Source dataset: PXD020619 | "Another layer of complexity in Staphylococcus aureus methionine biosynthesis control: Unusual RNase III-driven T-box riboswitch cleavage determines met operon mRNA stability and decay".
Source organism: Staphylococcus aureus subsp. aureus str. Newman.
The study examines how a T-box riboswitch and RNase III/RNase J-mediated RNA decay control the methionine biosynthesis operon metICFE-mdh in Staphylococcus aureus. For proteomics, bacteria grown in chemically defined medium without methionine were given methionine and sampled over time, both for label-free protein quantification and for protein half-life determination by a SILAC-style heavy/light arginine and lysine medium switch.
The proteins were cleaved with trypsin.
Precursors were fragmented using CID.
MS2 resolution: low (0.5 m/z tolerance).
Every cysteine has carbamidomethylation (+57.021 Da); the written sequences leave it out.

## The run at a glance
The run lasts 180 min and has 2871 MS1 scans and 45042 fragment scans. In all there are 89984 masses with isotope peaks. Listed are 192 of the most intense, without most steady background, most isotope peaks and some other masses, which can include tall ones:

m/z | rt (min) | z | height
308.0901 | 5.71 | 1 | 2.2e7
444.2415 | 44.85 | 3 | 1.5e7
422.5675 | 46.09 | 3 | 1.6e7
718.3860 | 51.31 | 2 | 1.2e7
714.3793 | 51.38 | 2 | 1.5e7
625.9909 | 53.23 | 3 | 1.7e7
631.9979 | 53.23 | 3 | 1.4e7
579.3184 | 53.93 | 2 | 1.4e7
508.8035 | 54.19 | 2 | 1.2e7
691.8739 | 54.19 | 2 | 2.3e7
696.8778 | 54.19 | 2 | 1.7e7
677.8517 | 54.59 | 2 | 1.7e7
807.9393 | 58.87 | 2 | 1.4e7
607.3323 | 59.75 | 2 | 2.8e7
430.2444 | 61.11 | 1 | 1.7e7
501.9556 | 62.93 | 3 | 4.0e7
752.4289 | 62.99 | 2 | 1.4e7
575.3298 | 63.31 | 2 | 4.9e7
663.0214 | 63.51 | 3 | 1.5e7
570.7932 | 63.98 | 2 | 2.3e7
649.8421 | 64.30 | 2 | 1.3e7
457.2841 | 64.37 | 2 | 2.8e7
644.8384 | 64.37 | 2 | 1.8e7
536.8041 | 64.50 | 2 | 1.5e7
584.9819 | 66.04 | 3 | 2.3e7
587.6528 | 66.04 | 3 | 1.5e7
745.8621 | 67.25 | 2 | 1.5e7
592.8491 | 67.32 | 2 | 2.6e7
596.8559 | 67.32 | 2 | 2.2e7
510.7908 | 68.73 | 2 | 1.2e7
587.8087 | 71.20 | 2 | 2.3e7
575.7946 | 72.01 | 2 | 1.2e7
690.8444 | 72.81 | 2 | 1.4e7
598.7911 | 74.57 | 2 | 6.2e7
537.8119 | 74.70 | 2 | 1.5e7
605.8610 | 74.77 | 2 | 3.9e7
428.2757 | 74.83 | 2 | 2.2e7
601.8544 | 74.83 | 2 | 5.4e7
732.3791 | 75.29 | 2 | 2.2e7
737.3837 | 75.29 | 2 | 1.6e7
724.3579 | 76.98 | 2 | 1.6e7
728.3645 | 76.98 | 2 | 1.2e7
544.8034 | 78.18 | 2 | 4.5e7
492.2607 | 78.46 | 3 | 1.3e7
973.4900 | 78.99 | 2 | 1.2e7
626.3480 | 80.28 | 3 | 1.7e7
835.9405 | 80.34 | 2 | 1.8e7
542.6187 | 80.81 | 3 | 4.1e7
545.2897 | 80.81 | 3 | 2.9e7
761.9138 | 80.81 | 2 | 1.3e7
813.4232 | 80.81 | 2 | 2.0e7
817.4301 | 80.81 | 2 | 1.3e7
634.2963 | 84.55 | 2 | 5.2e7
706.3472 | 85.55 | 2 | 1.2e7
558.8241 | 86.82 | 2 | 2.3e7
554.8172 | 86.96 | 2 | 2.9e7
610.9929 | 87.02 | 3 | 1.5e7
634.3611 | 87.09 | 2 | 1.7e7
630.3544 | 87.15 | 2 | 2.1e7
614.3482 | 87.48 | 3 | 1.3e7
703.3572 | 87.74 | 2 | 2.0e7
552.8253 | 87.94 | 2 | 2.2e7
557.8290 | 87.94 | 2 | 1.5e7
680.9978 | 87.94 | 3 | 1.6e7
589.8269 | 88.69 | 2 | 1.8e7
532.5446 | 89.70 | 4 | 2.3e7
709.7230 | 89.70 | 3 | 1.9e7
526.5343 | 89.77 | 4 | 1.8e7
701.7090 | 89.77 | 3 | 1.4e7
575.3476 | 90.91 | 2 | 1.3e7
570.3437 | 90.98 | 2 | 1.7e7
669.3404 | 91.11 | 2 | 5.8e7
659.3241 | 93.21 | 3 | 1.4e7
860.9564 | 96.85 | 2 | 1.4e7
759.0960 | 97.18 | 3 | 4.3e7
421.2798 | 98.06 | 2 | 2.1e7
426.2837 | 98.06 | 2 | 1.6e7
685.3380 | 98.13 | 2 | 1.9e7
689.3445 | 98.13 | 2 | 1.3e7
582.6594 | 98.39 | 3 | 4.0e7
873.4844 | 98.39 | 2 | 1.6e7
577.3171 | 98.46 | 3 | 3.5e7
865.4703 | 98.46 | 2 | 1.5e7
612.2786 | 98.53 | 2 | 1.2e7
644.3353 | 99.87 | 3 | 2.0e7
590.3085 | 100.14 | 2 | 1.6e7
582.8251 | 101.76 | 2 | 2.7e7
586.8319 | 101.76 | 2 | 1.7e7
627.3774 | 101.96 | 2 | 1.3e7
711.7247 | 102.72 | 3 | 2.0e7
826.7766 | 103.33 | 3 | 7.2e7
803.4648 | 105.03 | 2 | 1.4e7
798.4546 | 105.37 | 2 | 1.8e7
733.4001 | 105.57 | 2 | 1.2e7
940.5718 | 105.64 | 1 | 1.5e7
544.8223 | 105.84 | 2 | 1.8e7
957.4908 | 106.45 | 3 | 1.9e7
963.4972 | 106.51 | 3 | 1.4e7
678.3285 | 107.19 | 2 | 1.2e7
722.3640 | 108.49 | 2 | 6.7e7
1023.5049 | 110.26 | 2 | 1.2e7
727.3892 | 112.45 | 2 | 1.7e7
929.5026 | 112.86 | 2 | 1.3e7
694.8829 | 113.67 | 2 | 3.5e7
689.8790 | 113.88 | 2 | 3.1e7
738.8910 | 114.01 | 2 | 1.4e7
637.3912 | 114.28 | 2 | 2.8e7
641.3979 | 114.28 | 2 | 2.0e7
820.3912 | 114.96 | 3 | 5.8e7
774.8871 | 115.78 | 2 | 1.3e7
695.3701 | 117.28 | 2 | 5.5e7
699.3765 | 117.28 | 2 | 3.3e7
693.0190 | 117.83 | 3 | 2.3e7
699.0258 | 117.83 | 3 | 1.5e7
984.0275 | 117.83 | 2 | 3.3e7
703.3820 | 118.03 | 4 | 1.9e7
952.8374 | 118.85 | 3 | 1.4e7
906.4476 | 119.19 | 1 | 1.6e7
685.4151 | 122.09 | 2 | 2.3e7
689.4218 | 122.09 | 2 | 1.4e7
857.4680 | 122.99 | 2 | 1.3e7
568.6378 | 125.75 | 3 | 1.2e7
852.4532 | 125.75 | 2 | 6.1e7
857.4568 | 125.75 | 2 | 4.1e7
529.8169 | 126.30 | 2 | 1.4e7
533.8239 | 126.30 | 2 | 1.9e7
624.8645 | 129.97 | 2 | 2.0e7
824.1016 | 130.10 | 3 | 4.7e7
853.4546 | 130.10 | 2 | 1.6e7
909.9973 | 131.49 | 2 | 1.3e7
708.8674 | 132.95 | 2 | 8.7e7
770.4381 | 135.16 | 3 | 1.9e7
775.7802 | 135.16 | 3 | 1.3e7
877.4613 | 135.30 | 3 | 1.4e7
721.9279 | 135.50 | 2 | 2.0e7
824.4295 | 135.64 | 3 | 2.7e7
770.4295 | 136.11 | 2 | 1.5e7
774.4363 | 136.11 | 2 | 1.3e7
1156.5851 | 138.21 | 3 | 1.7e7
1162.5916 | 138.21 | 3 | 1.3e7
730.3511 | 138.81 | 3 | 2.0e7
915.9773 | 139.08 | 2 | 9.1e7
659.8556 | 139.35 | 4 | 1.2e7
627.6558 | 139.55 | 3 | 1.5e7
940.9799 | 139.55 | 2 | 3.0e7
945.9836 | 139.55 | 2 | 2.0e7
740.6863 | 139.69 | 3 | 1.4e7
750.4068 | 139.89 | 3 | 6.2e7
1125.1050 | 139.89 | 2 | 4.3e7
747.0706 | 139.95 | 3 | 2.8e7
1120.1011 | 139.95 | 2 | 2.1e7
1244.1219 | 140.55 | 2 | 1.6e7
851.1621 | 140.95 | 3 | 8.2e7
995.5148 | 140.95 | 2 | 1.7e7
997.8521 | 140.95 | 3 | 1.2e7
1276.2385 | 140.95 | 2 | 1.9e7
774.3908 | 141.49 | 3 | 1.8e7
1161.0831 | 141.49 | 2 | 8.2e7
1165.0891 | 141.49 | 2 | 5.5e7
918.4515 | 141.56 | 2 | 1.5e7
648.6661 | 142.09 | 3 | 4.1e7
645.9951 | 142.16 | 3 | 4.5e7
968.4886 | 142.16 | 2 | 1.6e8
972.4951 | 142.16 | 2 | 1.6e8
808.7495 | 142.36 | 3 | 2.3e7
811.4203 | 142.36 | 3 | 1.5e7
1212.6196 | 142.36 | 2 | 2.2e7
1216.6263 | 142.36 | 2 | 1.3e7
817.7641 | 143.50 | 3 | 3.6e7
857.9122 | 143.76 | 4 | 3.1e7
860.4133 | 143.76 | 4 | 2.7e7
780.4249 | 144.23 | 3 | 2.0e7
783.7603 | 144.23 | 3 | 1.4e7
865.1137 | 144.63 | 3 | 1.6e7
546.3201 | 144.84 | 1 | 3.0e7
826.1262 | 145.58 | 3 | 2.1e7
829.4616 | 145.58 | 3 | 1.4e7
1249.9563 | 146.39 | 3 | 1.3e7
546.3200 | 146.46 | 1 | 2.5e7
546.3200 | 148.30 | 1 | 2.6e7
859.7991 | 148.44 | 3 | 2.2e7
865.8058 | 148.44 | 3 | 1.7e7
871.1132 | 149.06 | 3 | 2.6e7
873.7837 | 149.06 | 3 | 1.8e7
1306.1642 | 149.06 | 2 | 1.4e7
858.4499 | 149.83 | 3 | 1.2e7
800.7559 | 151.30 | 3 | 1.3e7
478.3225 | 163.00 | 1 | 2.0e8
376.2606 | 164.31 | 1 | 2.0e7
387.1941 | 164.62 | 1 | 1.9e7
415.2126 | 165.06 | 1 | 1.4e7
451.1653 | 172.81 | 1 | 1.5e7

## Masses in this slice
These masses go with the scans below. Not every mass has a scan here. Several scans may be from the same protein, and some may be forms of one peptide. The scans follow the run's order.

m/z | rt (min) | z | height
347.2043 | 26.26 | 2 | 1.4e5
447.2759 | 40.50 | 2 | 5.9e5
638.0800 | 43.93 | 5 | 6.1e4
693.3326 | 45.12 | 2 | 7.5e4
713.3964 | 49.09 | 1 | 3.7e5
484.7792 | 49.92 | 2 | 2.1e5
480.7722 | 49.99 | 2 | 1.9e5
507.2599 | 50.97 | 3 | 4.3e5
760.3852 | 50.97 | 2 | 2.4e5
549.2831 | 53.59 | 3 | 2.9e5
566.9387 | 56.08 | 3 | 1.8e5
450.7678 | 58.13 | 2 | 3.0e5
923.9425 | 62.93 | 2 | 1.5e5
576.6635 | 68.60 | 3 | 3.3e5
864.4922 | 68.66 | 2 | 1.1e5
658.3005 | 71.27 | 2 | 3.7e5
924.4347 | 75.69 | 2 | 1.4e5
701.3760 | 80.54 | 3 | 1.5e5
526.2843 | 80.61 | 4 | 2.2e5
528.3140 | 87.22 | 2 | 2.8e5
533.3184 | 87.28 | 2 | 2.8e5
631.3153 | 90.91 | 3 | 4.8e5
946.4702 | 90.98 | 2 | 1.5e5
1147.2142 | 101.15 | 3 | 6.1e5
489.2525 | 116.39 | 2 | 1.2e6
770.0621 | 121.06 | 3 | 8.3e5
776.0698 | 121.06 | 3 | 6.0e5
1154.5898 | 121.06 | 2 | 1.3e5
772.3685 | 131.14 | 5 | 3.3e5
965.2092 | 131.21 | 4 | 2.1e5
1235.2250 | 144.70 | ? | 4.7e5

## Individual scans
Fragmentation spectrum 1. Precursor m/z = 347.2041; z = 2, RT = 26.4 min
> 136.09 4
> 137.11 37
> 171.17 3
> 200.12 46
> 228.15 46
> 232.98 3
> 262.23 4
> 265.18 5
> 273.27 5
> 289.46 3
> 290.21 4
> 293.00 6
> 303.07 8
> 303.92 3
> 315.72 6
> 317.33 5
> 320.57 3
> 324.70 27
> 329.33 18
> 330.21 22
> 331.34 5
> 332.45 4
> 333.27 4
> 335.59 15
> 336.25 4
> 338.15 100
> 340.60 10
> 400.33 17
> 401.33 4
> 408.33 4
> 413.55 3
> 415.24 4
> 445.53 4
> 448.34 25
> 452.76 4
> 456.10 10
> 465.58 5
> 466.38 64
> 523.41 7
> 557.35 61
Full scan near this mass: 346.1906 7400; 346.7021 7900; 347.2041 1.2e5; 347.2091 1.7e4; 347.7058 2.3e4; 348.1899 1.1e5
Potential peptides: no peptide assigned

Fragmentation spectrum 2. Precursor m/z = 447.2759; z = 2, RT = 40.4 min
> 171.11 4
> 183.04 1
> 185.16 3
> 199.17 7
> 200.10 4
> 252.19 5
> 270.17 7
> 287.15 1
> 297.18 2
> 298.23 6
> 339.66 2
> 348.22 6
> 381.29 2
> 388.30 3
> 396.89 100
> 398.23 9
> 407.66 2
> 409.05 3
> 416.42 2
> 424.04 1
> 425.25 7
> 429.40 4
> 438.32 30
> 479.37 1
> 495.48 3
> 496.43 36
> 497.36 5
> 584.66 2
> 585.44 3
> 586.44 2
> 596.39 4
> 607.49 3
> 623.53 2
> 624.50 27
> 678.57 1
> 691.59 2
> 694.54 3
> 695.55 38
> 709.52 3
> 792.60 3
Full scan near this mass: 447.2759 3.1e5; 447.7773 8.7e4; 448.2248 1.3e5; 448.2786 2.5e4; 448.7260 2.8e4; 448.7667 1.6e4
Potential peptides:
1. TPAQVVLR[+10.0083] - firm, 99%
Peak annotations: 171.11 a2, 185.16 y1, 199.17 b2, 252.19 b3-H2O, 270.17 b3, 298.23 y2, 396.89 y7²⁺, 398.23 b4, 438.32 precursor-H2O²⁺, 496.43 y4, 497.36 b5, 596.39 b6, 607.49 y5-NH3, 624.50 y5, 695.55 y6, 709.52 b7, 792.60 y7

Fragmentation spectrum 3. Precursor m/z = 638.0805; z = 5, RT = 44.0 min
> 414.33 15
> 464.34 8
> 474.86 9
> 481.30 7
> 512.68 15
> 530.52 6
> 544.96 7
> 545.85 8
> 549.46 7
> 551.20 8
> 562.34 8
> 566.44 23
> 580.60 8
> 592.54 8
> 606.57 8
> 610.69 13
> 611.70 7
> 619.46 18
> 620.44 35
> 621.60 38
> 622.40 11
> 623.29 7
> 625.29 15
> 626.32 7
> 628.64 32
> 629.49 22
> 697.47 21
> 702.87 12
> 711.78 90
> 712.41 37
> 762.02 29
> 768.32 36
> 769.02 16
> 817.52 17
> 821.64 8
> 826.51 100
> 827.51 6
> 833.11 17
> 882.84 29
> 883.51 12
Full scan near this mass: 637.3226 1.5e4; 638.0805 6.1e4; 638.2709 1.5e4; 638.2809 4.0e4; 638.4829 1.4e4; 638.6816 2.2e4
Potential peptides:
1. K[+8.0142]DTHENEVESTDEEIYQSEDNHQEHK[+8.0142] - good, 90%
Peak annotations: 481.30 b8²⁺, 549.46 y4, 566.44 y9²⁺, 619.46 b5, 697.47 b12²⁺, 711.78 y11²⁺, 762.02 b13²⁺, 768.32 y12²⁺, 817.52 b14-H2O²⁺, 826.51 b14²⁺, 833.11 y13²⁺, 882.84 b15²⁺

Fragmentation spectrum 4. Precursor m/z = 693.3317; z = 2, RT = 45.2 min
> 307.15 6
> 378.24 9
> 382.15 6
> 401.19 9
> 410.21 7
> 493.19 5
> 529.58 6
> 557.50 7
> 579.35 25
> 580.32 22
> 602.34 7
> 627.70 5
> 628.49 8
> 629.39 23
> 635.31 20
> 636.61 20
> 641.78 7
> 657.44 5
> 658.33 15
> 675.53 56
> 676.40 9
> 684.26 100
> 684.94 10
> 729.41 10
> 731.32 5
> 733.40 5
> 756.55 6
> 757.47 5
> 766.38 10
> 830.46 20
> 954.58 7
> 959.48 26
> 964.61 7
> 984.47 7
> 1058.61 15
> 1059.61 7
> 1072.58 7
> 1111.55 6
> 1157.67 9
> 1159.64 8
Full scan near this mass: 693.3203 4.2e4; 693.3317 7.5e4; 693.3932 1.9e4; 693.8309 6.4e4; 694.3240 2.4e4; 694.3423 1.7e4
Potential peptides:
1. QNAIETATENER[+10.0083] - firm, 99%
Peak annotations: 557.50 y4, 629.39 y11²⁺ or a6, 657.44 b6, 658.33 y5, 684.26 precursor-H2O²⁺, 729.41 y6, 830.46 y7, 959.48 y8

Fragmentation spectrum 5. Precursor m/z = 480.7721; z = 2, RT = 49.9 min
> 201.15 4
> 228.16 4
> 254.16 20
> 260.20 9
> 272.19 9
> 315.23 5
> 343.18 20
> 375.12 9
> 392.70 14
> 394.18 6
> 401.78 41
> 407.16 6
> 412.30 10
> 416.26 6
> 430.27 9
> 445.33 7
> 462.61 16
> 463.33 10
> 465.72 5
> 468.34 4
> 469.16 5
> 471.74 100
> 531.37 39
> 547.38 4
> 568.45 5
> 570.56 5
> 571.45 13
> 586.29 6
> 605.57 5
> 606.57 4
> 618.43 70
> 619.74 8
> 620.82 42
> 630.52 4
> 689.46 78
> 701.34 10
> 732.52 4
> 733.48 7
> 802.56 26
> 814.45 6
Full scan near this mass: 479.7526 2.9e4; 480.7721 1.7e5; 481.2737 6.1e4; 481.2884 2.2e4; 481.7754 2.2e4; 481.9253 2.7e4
Potential peptides:
1. ASIASGVDIK - firm, 99%
Peak annotations: 254.16 b3-H2O, 260.20 y2, 272.19 b3, 315.23 a4, 343.18 b4, 375.12 y3, 392.70 y8-H2O²⁺, 401.78 y8²⁺, 412.30 b5-H2O, 430.27 b5, 445.33 y9²⁺, 471.74 precursor-H2O²⁺, 531.37 y5, 568.45 b7-H2O, 586.29 b7, 618.43 y6, 689.46 y7, 701.34 b8, 802.56 y8, 814.45 b9

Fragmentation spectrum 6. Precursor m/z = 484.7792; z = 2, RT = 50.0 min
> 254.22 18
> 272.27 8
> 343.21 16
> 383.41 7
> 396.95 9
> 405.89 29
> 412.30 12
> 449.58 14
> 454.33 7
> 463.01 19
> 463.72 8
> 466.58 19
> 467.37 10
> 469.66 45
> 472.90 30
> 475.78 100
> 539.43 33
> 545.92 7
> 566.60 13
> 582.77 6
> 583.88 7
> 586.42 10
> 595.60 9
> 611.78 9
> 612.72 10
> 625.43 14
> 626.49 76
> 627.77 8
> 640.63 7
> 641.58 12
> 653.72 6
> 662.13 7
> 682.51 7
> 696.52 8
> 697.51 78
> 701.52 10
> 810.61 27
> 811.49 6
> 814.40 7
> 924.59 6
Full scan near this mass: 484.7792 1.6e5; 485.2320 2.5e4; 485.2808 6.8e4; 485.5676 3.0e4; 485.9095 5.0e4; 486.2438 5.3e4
Relative to scan 5, the neutral mass is about 8.01 Da heavier. Shared peaks include that scan's b3, b4, b7, b8 and b9. Moved by the same mass: that scan's y3 to 383.41, y5 to 539.43, y6 to 626.49, y7 to 697.51, y8 to 810.61.
Potential peptides:
1. ASIASGVDIK[+8.0142] - firm, 99%
Peak annotations: 254.22 b3-H2O, 272.27 b3, 343.21 b4, 383.41 y3, 396.95 y8-H2O²⁺, 405.89 y8²⁺, 412.30 b5-H2O, 449.58 y9²⁺, 475.78 precursor-H2O²⁺, 539.43 y5, 586.42 b7, 626.49 y6, 697.51 y7, 701.52 b8, 810.61 y8, 811.49 y8 isotope, 814.40 b9

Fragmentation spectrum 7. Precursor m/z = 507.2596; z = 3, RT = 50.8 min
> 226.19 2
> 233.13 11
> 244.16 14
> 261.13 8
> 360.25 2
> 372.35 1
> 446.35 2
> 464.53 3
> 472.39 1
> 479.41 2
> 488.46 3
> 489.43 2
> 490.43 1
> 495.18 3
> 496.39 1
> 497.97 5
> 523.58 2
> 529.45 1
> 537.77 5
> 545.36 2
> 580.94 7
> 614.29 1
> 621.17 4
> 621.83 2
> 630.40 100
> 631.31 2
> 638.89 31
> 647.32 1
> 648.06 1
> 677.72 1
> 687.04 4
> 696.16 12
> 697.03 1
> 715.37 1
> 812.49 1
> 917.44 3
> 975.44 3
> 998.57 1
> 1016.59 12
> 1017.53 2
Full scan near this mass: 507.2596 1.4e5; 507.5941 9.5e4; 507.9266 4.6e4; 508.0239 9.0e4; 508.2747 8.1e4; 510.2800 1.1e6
Potential peptides:
1. FIVDKENEVSDPK - firm, 99%
Peak annotations: 233.13 a2, 244.16 y2, 261.13 b2, 488.46 b8²⁺, 537.77 b9²⁺, 580.94 y10²⁺, 630.40 y11²⁺, 638.89 b11²⁺, 687.04 y12²⁺, 917.44 y8, 975.44 b8

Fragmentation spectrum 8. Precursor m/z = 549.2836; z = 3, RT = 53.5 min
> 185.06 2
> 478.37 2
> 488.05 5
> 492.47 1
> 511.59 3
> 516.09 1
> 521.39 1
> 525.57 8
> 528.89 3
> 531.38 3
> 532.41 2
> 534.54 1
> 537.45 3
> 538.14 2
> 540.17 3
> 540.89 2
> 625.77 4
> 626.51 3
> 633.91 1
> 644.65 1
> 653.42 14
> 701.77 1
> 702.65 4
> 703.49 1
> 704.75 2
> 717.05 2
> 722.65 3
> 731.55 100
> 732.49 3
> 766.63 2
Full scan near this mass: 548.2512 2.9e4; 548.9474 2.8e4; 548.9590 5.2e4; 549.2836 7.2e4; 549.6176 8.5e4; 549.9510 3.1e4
Potential peptides:
1. AIGVCNFNVHHLEK[+8.0142] - tentative, 45%
2. AIGVCNFNVHHIEK[+8.0142] - tentative, 45%
Mass alone cannot separate the I and L versions.
Peak annotations, taking the likeliest candidate: 653.42 y10²⁺ or y5-H2O, 731.55 y12²⁺

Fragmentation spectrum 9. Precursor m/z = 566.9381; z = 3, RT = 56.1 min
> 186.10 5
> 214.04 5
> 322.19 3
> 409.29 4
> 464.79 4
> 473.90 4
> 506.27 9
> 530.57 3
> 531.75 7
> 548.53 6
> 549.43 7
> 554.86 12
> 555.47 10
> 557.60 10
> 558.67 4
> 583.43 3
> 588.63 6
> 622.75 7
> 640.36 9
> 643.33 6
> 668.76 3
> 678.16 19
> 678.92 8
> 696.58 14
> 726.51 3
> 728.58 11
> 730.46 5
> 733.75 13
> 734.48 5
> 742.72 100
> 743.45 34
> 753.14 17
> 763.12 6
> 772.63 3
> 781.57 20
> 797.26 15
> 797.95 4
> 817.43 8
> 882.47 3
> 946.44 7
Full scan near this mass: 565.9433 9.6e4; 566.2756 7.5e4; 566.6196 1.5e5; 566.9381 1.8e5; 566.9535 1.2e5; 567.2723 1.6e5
Potential peptides:
1. HGLFGAGIESSHAMER - firm, 99%
Peak annotations: 322.19 y5²⁺, 409.29 y7²⁺, 473.90 y8²⁺, 506.27 y4, 530.57 y9²⁺, 583.43 b6, 622.75 y12²⁺, 640.36 b7, 643.33 y5, 696.58 y13²⁺, 730.46 y6, 753.14 y14²⁺, 763.12 b15²⁺, 781.57 y15²⁺, 817.43 y7, 882.47 b9, 946.44 y8

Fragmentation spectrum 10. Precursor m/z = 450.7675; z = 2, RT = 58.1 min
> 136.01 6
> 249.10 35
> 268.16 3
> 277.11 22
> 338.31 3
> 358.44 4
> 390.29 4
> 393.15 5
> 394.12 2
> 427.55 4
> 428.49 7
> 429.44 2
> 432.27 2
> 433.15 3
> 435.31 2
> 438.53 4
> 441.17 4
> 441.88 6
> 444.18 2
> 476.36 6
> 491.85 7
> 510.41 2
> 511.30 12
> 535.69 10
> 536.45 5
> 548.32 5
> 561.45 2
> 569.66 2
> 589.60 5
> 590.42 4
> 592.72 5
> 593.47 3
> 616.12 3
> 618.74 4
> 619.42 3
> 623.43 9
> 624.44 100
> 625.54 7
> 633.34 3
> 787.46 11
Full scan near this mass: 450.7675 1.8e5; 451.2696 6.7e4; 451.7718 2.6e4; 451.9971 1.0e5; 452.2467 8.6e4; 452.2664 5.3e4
Potential peptides:
1. LYINEIK[+8.0142] - firm, 98%
Peak annotations: 136.01 immonium Y, 249.10 a2, 268.16 y2, 277.11 b2, 390.29 b3, 441.88 precursor-H2O²⁺, 511.30 y4, 624.44 y5, 625.54 y5 isotope, 633.34 b5, 787.46 y6

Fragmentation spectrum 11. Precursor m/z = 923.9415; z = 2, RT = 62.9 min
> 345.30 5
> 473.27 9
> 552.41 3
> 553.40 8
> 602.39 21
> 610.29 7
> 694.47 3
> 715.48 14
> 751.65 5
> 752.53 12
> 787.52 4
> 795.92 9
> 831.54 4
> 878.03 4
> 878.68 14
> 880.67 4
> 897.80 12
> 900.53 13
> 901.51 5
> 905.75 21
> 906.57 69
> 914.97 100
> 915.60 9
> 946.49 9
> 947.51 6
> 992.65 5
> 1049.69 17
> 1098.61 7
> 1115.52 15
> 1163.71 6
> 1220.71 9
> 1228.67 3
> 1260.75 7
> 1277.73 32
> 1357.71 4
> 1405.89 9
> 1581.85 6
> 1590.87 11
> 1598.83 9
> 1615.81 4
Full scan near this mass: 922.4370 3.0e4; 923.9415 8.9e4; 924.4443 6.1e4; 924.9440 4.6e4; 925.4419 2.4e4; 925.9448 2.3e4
Potential peptides:
1. QQGQQGGNGNYLEQIGR - firm, 99%
Peak annotations: 345.30 y3, 473.27 y4, 552.41 b5-H2O, 553.40 b5-NH3, 602.39 y5, 610.29 b6-NH3, 694.47 y13-H2O²⁺, 715.48 y6, 795.92 y15²⁺, 878.68 y7, 914.97 precursor-H2O²⁺, 992.65 y8, 1049.69 y9, 1115.52 b11-NH3, 1163.71 y10, 1220.71 y11, 1228.67 b12-NH3, 1260.75 y12-NH3, 1277.73 y12, 1357.71 b13-NH3, 1405.89 y13, 1590.87 y15, 1598.83 b15-NH3, 1615.81 b15

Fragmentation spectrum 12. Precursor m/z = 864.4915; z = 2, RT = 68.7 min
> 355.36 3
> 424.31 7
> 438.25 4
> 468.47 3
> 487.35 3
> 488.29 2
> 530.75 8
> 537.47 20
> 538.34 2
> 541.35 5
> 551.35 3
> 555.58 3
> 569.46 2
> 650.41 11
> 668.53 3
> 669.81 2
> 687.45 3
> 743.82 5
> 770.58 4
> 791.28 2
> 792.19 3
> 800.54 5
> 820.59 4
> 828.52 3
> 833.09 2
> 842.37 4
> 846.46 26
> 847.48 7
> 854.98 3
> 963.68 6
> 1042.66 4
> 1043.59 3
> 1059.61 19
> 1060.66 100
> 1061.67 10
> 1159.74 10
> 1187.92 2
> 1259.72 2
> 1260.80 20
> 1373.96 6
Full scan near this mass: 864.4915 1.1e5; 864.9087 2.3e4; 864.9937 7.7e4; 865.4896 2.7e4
Potential peptides:
1. GALLITVPGK[+8.0142]NDEVQR[+10.0083] - firm, 99%
Peak annotations: 355.36 b4, 468.47 b5, 551.35 b6-H2O, 569.46 b6, 650.41 b7-H2O, 668.53 b7, 687.45 y12²⁺, 770.58 y6, 800.54 y14²⁺, 963.68 y8, 1042.66 y9-H2O, 1060.66 y9, 1061.67 y9 isotope, 1159.74 y10, 1187.92 b12, 1260.80 y11, 1373.96 y12

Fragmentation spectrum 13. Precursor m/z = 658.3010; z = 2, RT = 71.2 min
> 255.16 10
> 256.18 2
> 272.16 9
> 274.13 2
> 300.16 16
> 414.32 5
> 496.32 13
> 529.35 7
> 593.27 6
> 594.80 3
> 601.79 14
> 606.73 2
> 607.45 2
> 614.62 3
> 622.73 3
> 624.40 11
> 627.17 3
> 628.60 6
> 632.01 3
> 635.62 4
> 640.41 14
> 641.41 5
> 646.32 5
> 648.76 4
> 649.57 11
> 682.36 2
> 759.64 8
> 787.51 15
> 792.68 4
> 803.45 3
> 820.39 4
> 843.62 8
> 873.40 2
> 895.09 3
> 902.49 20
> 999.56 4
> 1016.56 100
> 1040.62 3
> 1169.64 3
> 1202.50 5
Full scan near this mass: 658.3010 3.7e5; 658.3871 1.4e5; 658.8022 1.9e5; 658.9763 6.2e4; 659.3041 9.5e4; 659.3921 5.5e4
Potential peptides:
1. LWNDYQGYEK - firm, 99%
Peak annotations: 272.16 a2, 300.16 b2, 414.32 b3, 496.32 y4, 529.35 b4, 601.79 y9²⁺, 607.45 y5-NH3, 624.40 y5, 649.57 precursor-H2O²⁺, 787.51 y6, 803.45 b6-NH3, 820.39 b6, 902.49 y7, 999.56 y8-NH3, 1016.56 y8, 1040.62 b8, 1169.64 b9, 1202.50 y9

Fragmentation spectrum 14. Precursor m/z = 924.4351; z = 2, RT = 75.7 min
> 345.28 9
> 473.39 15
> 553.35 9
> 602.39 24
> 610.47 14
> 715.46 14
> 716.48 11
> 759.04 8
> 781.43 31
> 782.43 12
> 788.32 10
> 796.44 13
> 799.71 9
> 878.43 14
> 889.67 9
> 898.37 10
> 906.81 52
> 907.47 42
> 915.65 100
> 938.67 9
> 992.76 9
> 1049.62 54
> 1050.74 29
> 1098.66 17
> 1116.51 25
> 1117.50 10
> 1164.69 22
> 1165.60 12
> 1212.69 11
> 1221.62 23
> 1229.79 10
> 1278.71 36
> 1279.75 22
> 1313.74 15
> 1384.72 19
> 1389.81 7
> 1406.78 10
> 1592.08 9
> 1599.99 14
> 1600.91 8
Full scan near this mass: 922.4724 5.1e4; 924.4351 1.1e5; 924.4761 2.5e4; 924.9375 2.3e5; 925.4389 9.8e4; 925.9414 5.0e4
Relative to scan 11, the neutral mass is about 0.99 Da heavier. Recurring here: that scan's y3, y4, y5, y6, y7, y8 and y9.
Potential peptides:
1. QQGQQGGN[+0.9840]GNYLEQIGR - firm, 98%
Peak annotations: 345.28 y3, 473.39 y4, 553.35 b5-NH3, 602.39 y5, 610.47 b6-NH3, 715.46 y6, 759.04 y14-H2O²⁺, 781.43 b8-H2O, 782.43 b8-H2O isotope, 796.44 y15²⁺, 878.43 y7, 915.65 precursor-H2O²⁺, 992.76 y8, 1049.62 y9, 1050.74 y9 isotope, 1116.51 b11-NH3, 1117.50 b11-NH3 isotope, 1164.69 y10, 1165.60 y10 isotope, 1221.62 y11, 1278.71 y12, 1279.75 y12 isotope, 1389.81 y13-NH3, 1406.78 y13

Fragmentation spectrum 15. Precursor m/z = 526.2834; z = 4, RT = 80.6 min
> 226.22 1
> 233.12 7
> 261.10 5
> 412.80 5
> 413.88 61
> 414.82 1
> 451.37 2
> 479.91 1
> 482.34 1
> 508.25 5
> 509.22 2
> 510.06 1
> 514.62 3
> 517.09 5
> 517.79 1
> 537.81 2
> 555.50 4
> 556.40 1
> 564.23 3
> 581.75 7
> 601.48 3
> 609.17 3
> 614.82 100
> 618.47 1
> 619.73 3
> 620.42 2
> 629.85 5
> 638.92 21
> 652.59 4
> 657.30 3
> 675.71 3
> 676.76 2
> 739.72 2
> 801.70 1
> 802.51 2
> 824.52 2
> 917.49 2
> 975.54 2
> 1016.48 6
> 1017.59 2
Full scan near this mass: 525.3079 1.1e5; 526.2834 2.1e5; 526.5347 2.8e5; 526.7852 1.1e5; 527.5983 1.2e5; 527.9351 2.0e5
Against scan 7, this peptide measures about 582.35 Da heavier. Shared peaks include scan 7's b2, b9²⁺ and b11²⁺.
Potential peptides:
1. FIVDKENEVSDPKELIAR - good, 90%
Peak annotations: 233.12 a2, 261.10 b2, 413.88 y7²⁺, 537.81 b9²⁺, 555.50 y10-H2O²⁺, 564.23 y10²⁺, 601.48 y5, 614.82 y16³⁺, 629.85 b11-H2O²⁺, 638.92 b11²⁺, 652.59 y17³⁺

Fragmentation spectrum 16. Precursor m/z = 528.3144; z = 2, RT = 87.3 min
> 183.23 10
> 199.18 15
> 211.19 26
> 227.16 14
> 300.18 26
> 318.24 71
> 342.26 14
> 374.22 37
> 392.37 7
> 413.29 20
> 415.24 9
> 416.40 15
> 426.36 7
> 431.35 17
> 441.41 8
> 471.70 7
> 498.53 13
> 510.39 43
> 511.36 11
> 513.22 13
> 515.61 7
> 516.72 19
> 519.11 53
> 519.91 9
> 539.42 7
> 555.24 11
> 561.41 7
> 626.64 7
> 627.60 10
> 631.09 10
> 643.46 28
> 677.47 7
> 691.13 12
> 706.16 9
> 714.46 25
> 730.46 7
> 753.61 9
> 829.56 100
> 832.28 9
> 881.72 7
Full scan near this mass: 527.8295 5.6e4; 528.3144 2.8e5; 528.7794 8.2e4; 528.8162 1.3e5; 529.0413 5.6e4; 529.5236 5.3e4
Potential peptides:
1. LLDALNGAIR - firm, 99%
Peak annotations: 199.18 a2, 227.16 b2, 342.26 b3, 413.29 b4, 415.24 y8²⁺, 416.40 y4, 471.70 y9²⁺, 519.11 precursor-H2O²⁺, 643.46 y6, 714.46 y7, 829.56 y8, 881.72 b9

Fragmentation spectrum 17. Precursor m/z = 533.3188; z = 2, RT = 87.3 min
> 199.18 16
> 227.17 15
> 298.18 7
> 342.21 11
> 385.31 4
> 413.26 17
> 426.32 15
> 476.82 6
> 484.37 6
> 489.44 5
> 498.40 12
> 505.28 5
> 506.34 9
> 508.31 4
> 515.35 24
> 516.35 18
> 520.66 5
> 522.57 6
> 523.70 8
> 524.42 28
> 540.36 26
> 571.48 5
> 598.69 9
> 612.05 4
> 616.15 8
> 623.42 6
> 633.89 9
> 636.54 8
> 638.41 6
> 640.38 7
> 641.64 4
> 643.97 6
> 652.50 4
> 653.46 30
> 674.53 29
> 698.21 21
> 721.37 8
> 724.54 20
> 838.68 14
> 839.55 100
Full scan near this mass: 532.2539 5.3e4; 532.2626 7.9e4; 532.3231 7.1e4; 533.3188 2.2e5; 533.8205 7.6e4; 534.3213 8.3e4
Compared with scan 16, the neutral mass is about 10.01 Da heavier. The peaks in common include scan 16's b2, b3 and b4. Shifted by that mass, divided by the ion's charge: that scan's y4 to 426.32, y6 to 653.46, y7 to 724.54, y8 to 839.55, y9²⁺ to 476.82.
Potential peptides:
1. LLDALNGAIR[+10.0083] - firm, 99%
Peak annotations: 199.18 a2, 227.17 b2, 298.18 y2, 342.21 b3, 385.31 a4, 413.26 b4, 426.32 y4, 476.82 y9²⁺, 498.40 a5, 508.31 b5-H2O, 524.42 precursor-H2O²⁺, 540.36 y5, 623.42 b6-NH3, 640.38 b6, 653.46 y6, 724.54 y7, 839.55 y8

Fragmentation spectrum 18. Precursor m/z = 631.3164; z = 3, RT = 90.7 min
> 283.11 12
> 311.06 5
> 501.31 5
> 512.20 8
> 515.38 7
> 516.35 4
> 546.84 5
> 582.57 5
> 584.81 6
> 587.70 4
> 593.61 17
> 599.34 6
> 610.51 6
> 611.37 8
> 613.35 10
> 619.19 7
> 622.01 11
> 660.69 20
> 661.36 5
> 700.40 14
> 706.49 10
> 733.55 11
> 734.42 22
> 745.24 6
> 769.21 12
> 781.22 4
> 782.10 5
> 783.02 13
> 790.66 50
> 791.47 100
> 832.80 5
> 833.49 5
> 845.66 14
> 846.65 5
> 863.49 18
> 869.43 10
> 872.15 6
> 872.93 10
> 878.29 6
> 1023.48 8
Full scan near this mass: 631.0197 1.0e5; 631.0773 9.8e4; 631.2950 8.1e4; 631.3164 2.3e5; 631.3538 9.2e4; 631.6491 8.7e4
Potential peptides:
1. IK[+8.0142]DDILYCYTEDSIK[+8.0142] - firm, 99%
Peak annotations: 512.20 y8²⁺, 515.38 b8²⁺, 584.81 y9-H2O²⁺, 599.34 y5, 700.40 y6, 706.49 b6, 769.21 b12²⁺, 863.49 y7, 869.43 b14²⁺ or b7, 1023.48 y8

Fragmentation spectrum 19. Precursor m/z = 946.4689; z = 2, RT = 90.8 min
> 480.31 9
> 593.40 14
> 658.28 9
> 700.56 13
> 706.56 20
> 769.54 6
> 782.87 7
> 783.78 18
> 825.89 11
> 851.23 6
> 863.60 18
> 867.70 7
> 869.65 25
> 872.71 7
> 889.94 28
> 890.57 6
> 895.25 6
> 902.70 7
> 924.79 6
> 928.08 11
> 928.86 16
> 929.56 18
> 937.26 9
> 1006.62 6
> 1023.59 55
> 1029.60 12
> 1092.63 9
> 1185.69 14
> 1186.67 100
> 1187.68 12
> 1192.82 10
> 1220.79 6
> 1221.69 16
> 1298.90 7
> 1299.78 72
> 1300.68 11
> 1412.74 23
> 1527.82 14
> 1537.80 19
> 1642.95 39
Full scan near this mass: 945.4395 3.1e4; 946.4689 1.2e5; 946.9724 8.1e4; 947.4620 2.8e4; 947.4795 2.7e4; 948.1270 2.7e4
The same neutral mass as scan 18, at another charge and at about the same time. Recurring here: scan 18's b6, b12²⁺, y6, y7 and y8.
Potential peptides:
1. IK[+8.0142]DDILYCYTEDSIK[+8.0142] - firm, 99%
Peak annotations: 480.31 b4, 593.40 b5, 700.56 y6, 706.56 b6, 769.54 b12²⁺, 863.60 y7, 869.65 b7, 889.94 y14²⁺, 1006.62 y8-NH3, 1023.59 y8, 1029.60 b8, 1186.67 y9, 1187.68 y9 isotope, 1192.82 b9, 1299.78 y10, 1300.68 y10 isotope, 1412.74 y11, 1527.82 y12, 1537.80 b12, 1642.95 y13

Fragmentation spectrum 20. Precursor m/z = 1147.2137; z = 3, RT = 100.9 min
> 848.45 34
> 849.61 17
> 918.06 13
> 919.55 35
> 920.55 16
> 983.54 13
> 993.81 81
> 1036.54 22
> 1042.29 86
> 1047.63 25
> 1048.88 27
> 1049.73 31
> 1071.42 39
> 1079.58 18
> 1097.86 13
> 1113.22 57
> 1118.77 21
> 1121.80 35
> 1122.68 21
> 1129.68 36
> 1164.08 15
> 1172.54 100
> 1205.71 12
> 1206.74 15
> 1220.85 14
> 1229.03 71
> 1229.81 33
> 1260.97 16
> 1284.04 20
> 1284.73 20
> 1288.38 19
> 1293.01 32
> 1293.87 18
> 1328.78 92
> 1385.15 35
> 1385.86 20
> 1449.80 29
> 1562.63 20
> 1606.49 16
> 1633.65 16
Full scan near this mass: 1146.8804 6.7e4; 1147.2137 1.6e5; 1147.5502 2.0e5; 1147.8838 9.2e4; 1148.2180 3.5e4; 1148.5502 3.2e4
Potential peptides:
1. EVSPEELAQLTQQGGN[+0.9840]HSAEQSAQAFQQAAQR - tentative, 45%
2. EVSPEELAQLTQQGGNHSAEQ[+0.9840]SAQAFQQAAQR - speculative, 20%
3. EVSPEELAQLTQ[+0.9840]QGGNHSAEQSAQAFQQAAQR - speculative, 10%
4. EVSPEELAQLTQQ[+0.9840]GGNHSAEQSAQAFQQAAQR - speculative, 10%
The doubt is over which residue is modified.
Peak annotations, taking the likeliest candidate: 848.45 y7, 849.61 y7 isotope, 919.55 y8, 920.55 y8 isotope, 983.54 b9, 993.81 y19²⁺, 1042.29 y29³⁺, 1047.63 y9, 1071.42 y30³⁺, 1079.58 b10-NH3, 1118.77 y10, 1121.80 y21²⁺, 1172.54 y22²⁺, 1205.71 y11, 1229.03 y23²⁺, 1260.97 b24²⁺, 1293.01 y24²⁺, 1328.78 y25²⁺, 1385.15 y26²⁺, 1449.80 y27²⁺, 1562.63 y29²⁺, 1606.49 y30²⁺, 1633.65 b31²⁺

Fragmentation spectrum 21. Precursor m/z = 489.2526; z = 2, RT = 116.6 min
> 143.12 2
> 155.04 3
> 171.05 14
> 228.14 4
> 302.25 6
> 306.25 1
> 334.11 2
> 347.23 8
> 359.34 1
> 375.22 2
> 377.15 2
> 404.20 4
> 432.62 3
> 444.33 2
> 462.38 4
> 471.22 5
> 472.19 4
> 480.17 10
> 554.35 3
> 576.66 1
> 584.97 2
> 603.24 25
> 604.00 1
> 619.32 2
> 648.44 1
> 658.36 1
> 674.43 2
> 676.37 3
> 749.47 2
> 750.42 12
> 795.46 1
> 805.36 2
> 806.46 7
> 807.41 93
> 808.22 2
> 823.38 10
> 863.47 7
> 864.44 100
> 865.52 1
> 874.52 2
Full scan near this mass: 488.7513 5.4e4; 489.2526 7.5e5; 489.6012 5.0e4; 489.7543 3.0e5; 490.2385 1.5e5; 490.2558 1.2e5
Potential peptides:
1. LGGFDWFK[+8.0142] - firm, 99%
Peak annotations: 155.04 y1, 171.05 b2, 228.14 b3, 302.25 y2, 347.23 a4, 375.22 b4, 404.20 y6²⁺, 432.62 y7²⁺, 471.22 y3-NH3, 480.17 precursor-H2O²⁺, 603.24 y4, 658.36 b6-H2O, 676.37 b6, 750.42 y5, 805.36 b7-H2O, 807.41 y6, 808.22 y6 isotope, 823.38 b7, 864.44 y7, 865.52 y7 isotope

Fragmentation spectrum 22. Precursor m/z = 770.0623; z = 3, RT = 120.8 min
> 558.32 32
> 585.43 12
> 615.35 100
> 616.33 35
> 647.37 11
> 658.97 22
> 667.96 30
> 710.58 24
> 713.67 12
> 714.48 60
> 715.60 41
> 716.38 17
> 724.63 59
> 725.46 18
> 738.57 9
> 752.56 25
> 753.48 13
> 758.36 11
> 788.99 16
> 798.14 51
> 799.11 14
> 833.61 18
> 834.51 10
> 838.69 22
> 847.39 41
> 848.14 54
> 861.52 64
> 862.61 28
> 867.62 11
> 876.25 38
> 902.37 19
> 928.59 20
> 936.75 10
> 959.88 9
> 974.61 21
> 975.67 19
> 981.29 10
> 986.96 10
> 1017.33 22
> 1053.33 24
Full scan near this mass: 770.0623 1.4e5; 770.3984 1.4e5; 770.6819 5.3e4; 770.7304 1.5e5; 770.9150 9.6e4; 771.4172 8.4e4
Potential peptides:
1. AGFDDGNRPIGSFLFVGPTGVGK - good, 90%
Peak annotations: 558.32 y6, 585.43 b12-H2O²⁺, 615.35 y7, 616.33 y7 isotope, 658.97 b13-H2O²⁺, 667.96 b13²⁺, 714.48 y8, 724.63 b14²⁺, 738.57 y15²⁺, 788.99 b15-H2O²⁺, 798.14 b15²⁺, 847.39 b16²⁺, 861.52 y9, 862.61 y9 isotope, 876.25 b17²⁺, 902.37 y18²⁺ or a9, 959.88 y19²⁺, 974.61 y10, 1017.33 y20²⁺, 1053.33 b21²⁺

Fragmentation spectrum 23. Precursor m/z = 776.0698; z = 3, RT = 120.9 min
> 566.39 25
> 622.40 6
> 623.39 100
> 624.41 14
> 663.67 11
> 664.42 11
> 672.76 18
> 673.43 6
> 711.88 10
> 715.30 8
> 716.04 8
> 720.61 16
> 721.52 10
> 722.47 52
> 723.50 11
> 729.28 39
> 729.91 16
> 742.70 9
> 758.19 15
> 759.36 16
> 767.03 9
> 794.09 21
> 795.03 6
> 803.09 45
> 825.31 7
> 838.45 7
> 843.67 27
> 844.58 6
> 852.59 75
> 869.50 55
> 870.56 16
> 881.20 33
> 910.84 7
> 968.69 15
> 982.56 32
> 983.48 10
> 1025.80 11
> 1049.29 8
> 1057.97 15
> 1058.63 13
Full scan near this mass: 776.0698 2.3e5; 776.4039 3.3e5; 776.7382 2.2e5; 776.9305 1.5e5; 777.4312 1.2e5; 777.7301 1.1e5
Potential peptides:
1. AGFDDGNR[+10.0083]PIGSFLFVGPTGVGK[+8.0142] - firm, 99%
Peak annotations: 566.39 y6, 623.39 y7, 624.41 y7 isotope, 672.76 b13²⁺, 720.61 b14-H2O²⁺, 722.47 y8, 723.50 y8 isotope, 729.28 b14²⁺, 742.70 y15²⁺, 794.09 b15-H2O²⁺, 803.09 b15²⁺, 843.67 b16-H2O²⁺, 852.59 b16²⁺, 869.50 y9, 870.56 y9 isotope, 881.20 b17²⁺, 968.69 y19²⁺, 982.56 y10, 983.48 y10 isotope, 1049.29 b21-H2O²⁺, 1057.97 b21²⁺

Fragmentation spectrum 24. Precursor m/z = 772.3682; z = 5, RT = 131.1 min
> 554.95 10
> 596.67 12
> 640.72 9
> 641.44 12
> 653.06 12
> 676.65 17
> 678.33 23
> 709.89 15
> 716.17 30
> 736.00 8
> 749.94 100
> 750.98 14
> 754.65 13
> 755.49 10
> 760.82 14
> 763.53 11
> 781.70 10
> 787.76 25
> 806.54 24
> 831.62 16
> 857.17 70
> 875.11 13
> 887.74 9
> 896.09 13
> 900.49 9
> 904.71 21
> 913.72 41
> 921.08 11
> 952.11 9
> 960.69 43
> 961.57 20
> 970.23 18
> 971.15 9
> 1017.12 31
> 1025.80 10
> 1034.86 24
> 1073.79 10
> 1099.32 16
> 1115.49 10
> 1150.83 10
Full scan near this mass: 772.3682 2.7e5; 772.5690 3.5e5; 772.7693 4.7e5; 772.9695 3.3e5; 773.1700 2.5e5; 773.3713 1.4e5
Potential peptides:
1. TEHNHDSQLEINNEEELLTLFDEEGNEVLYRK - good, 90%
Peak annotations: 653.06 b11²⁺, 678.33 y5, 709.89 b12²⁺, 716.17 b18³⁺ or b6-H2O, 749.94 b19³⁺ or y12²⁺, 806.54 y13²⁺, 831.62 b14²⁺, 857.17 y14²⁺, 896.09 b15²⁺, 913.72 y15²⁺, 960.69 b16²⁺, 970.23 y16²⁺, 1017.12 b17²⁺, 1034.86 y17²⁺, 1073.79 b18²⁺, 1099.32 y18²⁺

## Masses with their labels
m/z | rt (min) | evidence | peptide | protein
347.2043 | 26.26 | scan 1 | unknown | -
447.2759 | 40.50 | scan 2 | TPAQVVLR[+10.0083] | Aldo/keto reductase family protein (A0A0H3K7I4)
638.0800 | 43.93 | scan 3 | K[+8.0142]DTHENEVESTDEEIYQSEDNHQEHK[+8.0142] | ftsA
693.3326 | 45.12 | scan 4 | QNAIETATENER[+10.0083] | SAV1406
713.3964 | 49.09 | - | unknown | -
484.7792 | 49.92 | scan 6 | ASIASGVDIK[+8.0142] | ftsA
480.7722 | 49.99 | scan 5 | ASIASGVDIK | ftsA
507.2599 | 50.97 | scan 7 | FIVDKENEVSDPK | ftsA
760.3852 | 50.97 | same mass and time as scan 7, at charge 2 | FIVDKENEVSDPK | ftsA
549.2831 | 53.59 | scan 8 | AIGVCNFNVHHLEK[+8.0142] (I or L uncertain) | Aldo/keto reductase family protein (A0A0H3K7I4)
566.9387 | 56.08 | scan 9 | HGLFGAGIESSHAMER | Uncharacterized protein (A0A0H3K8J2)
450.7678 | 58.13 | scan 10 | LYINEIK[+8.0142] | NWMN_0875 (or a close relative)
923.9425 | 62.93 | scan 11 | QQGQQGGNGNYLEQIGR | clpL
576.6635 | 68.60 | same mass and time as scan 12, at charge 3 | GALLITVPGK[+8.0142]NDEVQR[+10.0083] | Uncharacterized protein (A0A0H3K8J2)
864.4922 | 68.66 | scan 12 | GALLITVPGK[+8.0142]NDEVQR[+10.0083] | Uncharacterized protein (A0A0H3K8J2)
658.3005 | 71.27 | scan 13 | LWNDYQGYEK | Aldo/keto reductase family protein (A0A0H3K7I4)
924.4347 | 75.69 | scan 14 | QQGQQGGN[+0.9840]GNYLEQIGR | clpL
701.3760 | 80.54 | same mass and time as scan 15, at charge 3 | FIVDKENEVSDPKELIAR | ftsA
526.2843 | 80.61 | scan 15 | FIVDKENEVSDPKELIAR | ftsA
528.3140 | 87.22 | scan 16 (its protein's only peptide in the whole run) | LLDALNGAIR | Uncharacterized protein (A0A0H3KEM7) (rests on one peptide)
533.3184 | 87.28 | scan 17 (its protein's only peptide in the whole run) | LLDALNGAIR[+10.0083] | Uncharacterized protein (A0A0H3KEM7) (rests on one peptide)
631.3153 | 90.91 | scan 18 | IK[+8.0142]DDILYCYTEDSIK[+8.0142] | NWMN_0875 (or a close relative)
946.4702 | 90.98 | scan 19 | IK[+8.0142]DDILYCYTEDSIK[+8.0142] | NWMN_0875 (or a close relative)
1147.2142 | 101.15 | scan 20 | EVSPEELAQLTQQGGN[+0.9840]HSAEQSAQAFQQAAQR (site uncertain) | a variant or close relative of clpL
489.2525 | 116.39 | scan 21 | LGGFDWFK[+8.0142] | ftsA
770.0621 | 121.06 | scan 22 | AGFDDGNRPIGSFLFVGPTGVGK | clpL
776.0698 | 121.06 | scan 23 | AGFDDGNR[+10.0083]PIGSFLFVGPTGVGK[+8.0142] | clpL
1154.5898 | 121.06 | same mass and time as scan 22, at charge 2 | AGFDDGNRPIGSFLFVGPTGVGK | clpL
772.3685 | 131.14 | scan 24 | TEHNHDSQLEINNEEELLTLFDEEGNEVLYRK | NWMN_1516
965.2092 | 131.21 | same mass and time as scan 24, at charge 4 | TEHNHDSQLEINNEEELLTLFDEEGNEVLYRK | NWMN_1516
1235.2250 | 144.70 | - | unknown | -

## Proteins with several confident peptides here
- Scans 2, 8 and 13: 3 peptides of Aldo/keto reductase family protein (NWMN_0672, A0A0H3K7I4). These scans cover residues 76-85, 135-148 and 212-219 of its 279 residues.
- Scans 3, 5, 6, 7, 15 and 21: 5 peptides of Cell division protein FtsA (ftsA, P63764). These scans cover residues 63-72, 131-148, 405-412 and 418-443 of its 470 residues.
- Scans 9 and 12: 2 peptides of Uncharacterized protein (NWMN_1278, A0A0H3K8J2). These scans cover residues 45-60 and 306-321 of its 343 residues.
- Scans 10, 18 and 19: 2 peptides of UPF0738 protein NWMN_0875 (NWMN_0875, A6QFL5). These scans cover residues 3-24 of its 115 residues. Each could also come from a close relative.
- Scans 11, 14, 20, 22 and 23: 3 peptides of ATP-dependent Clp protease ATP-binding subunit ClpL (clpL, Q99R88) or of its close relatives.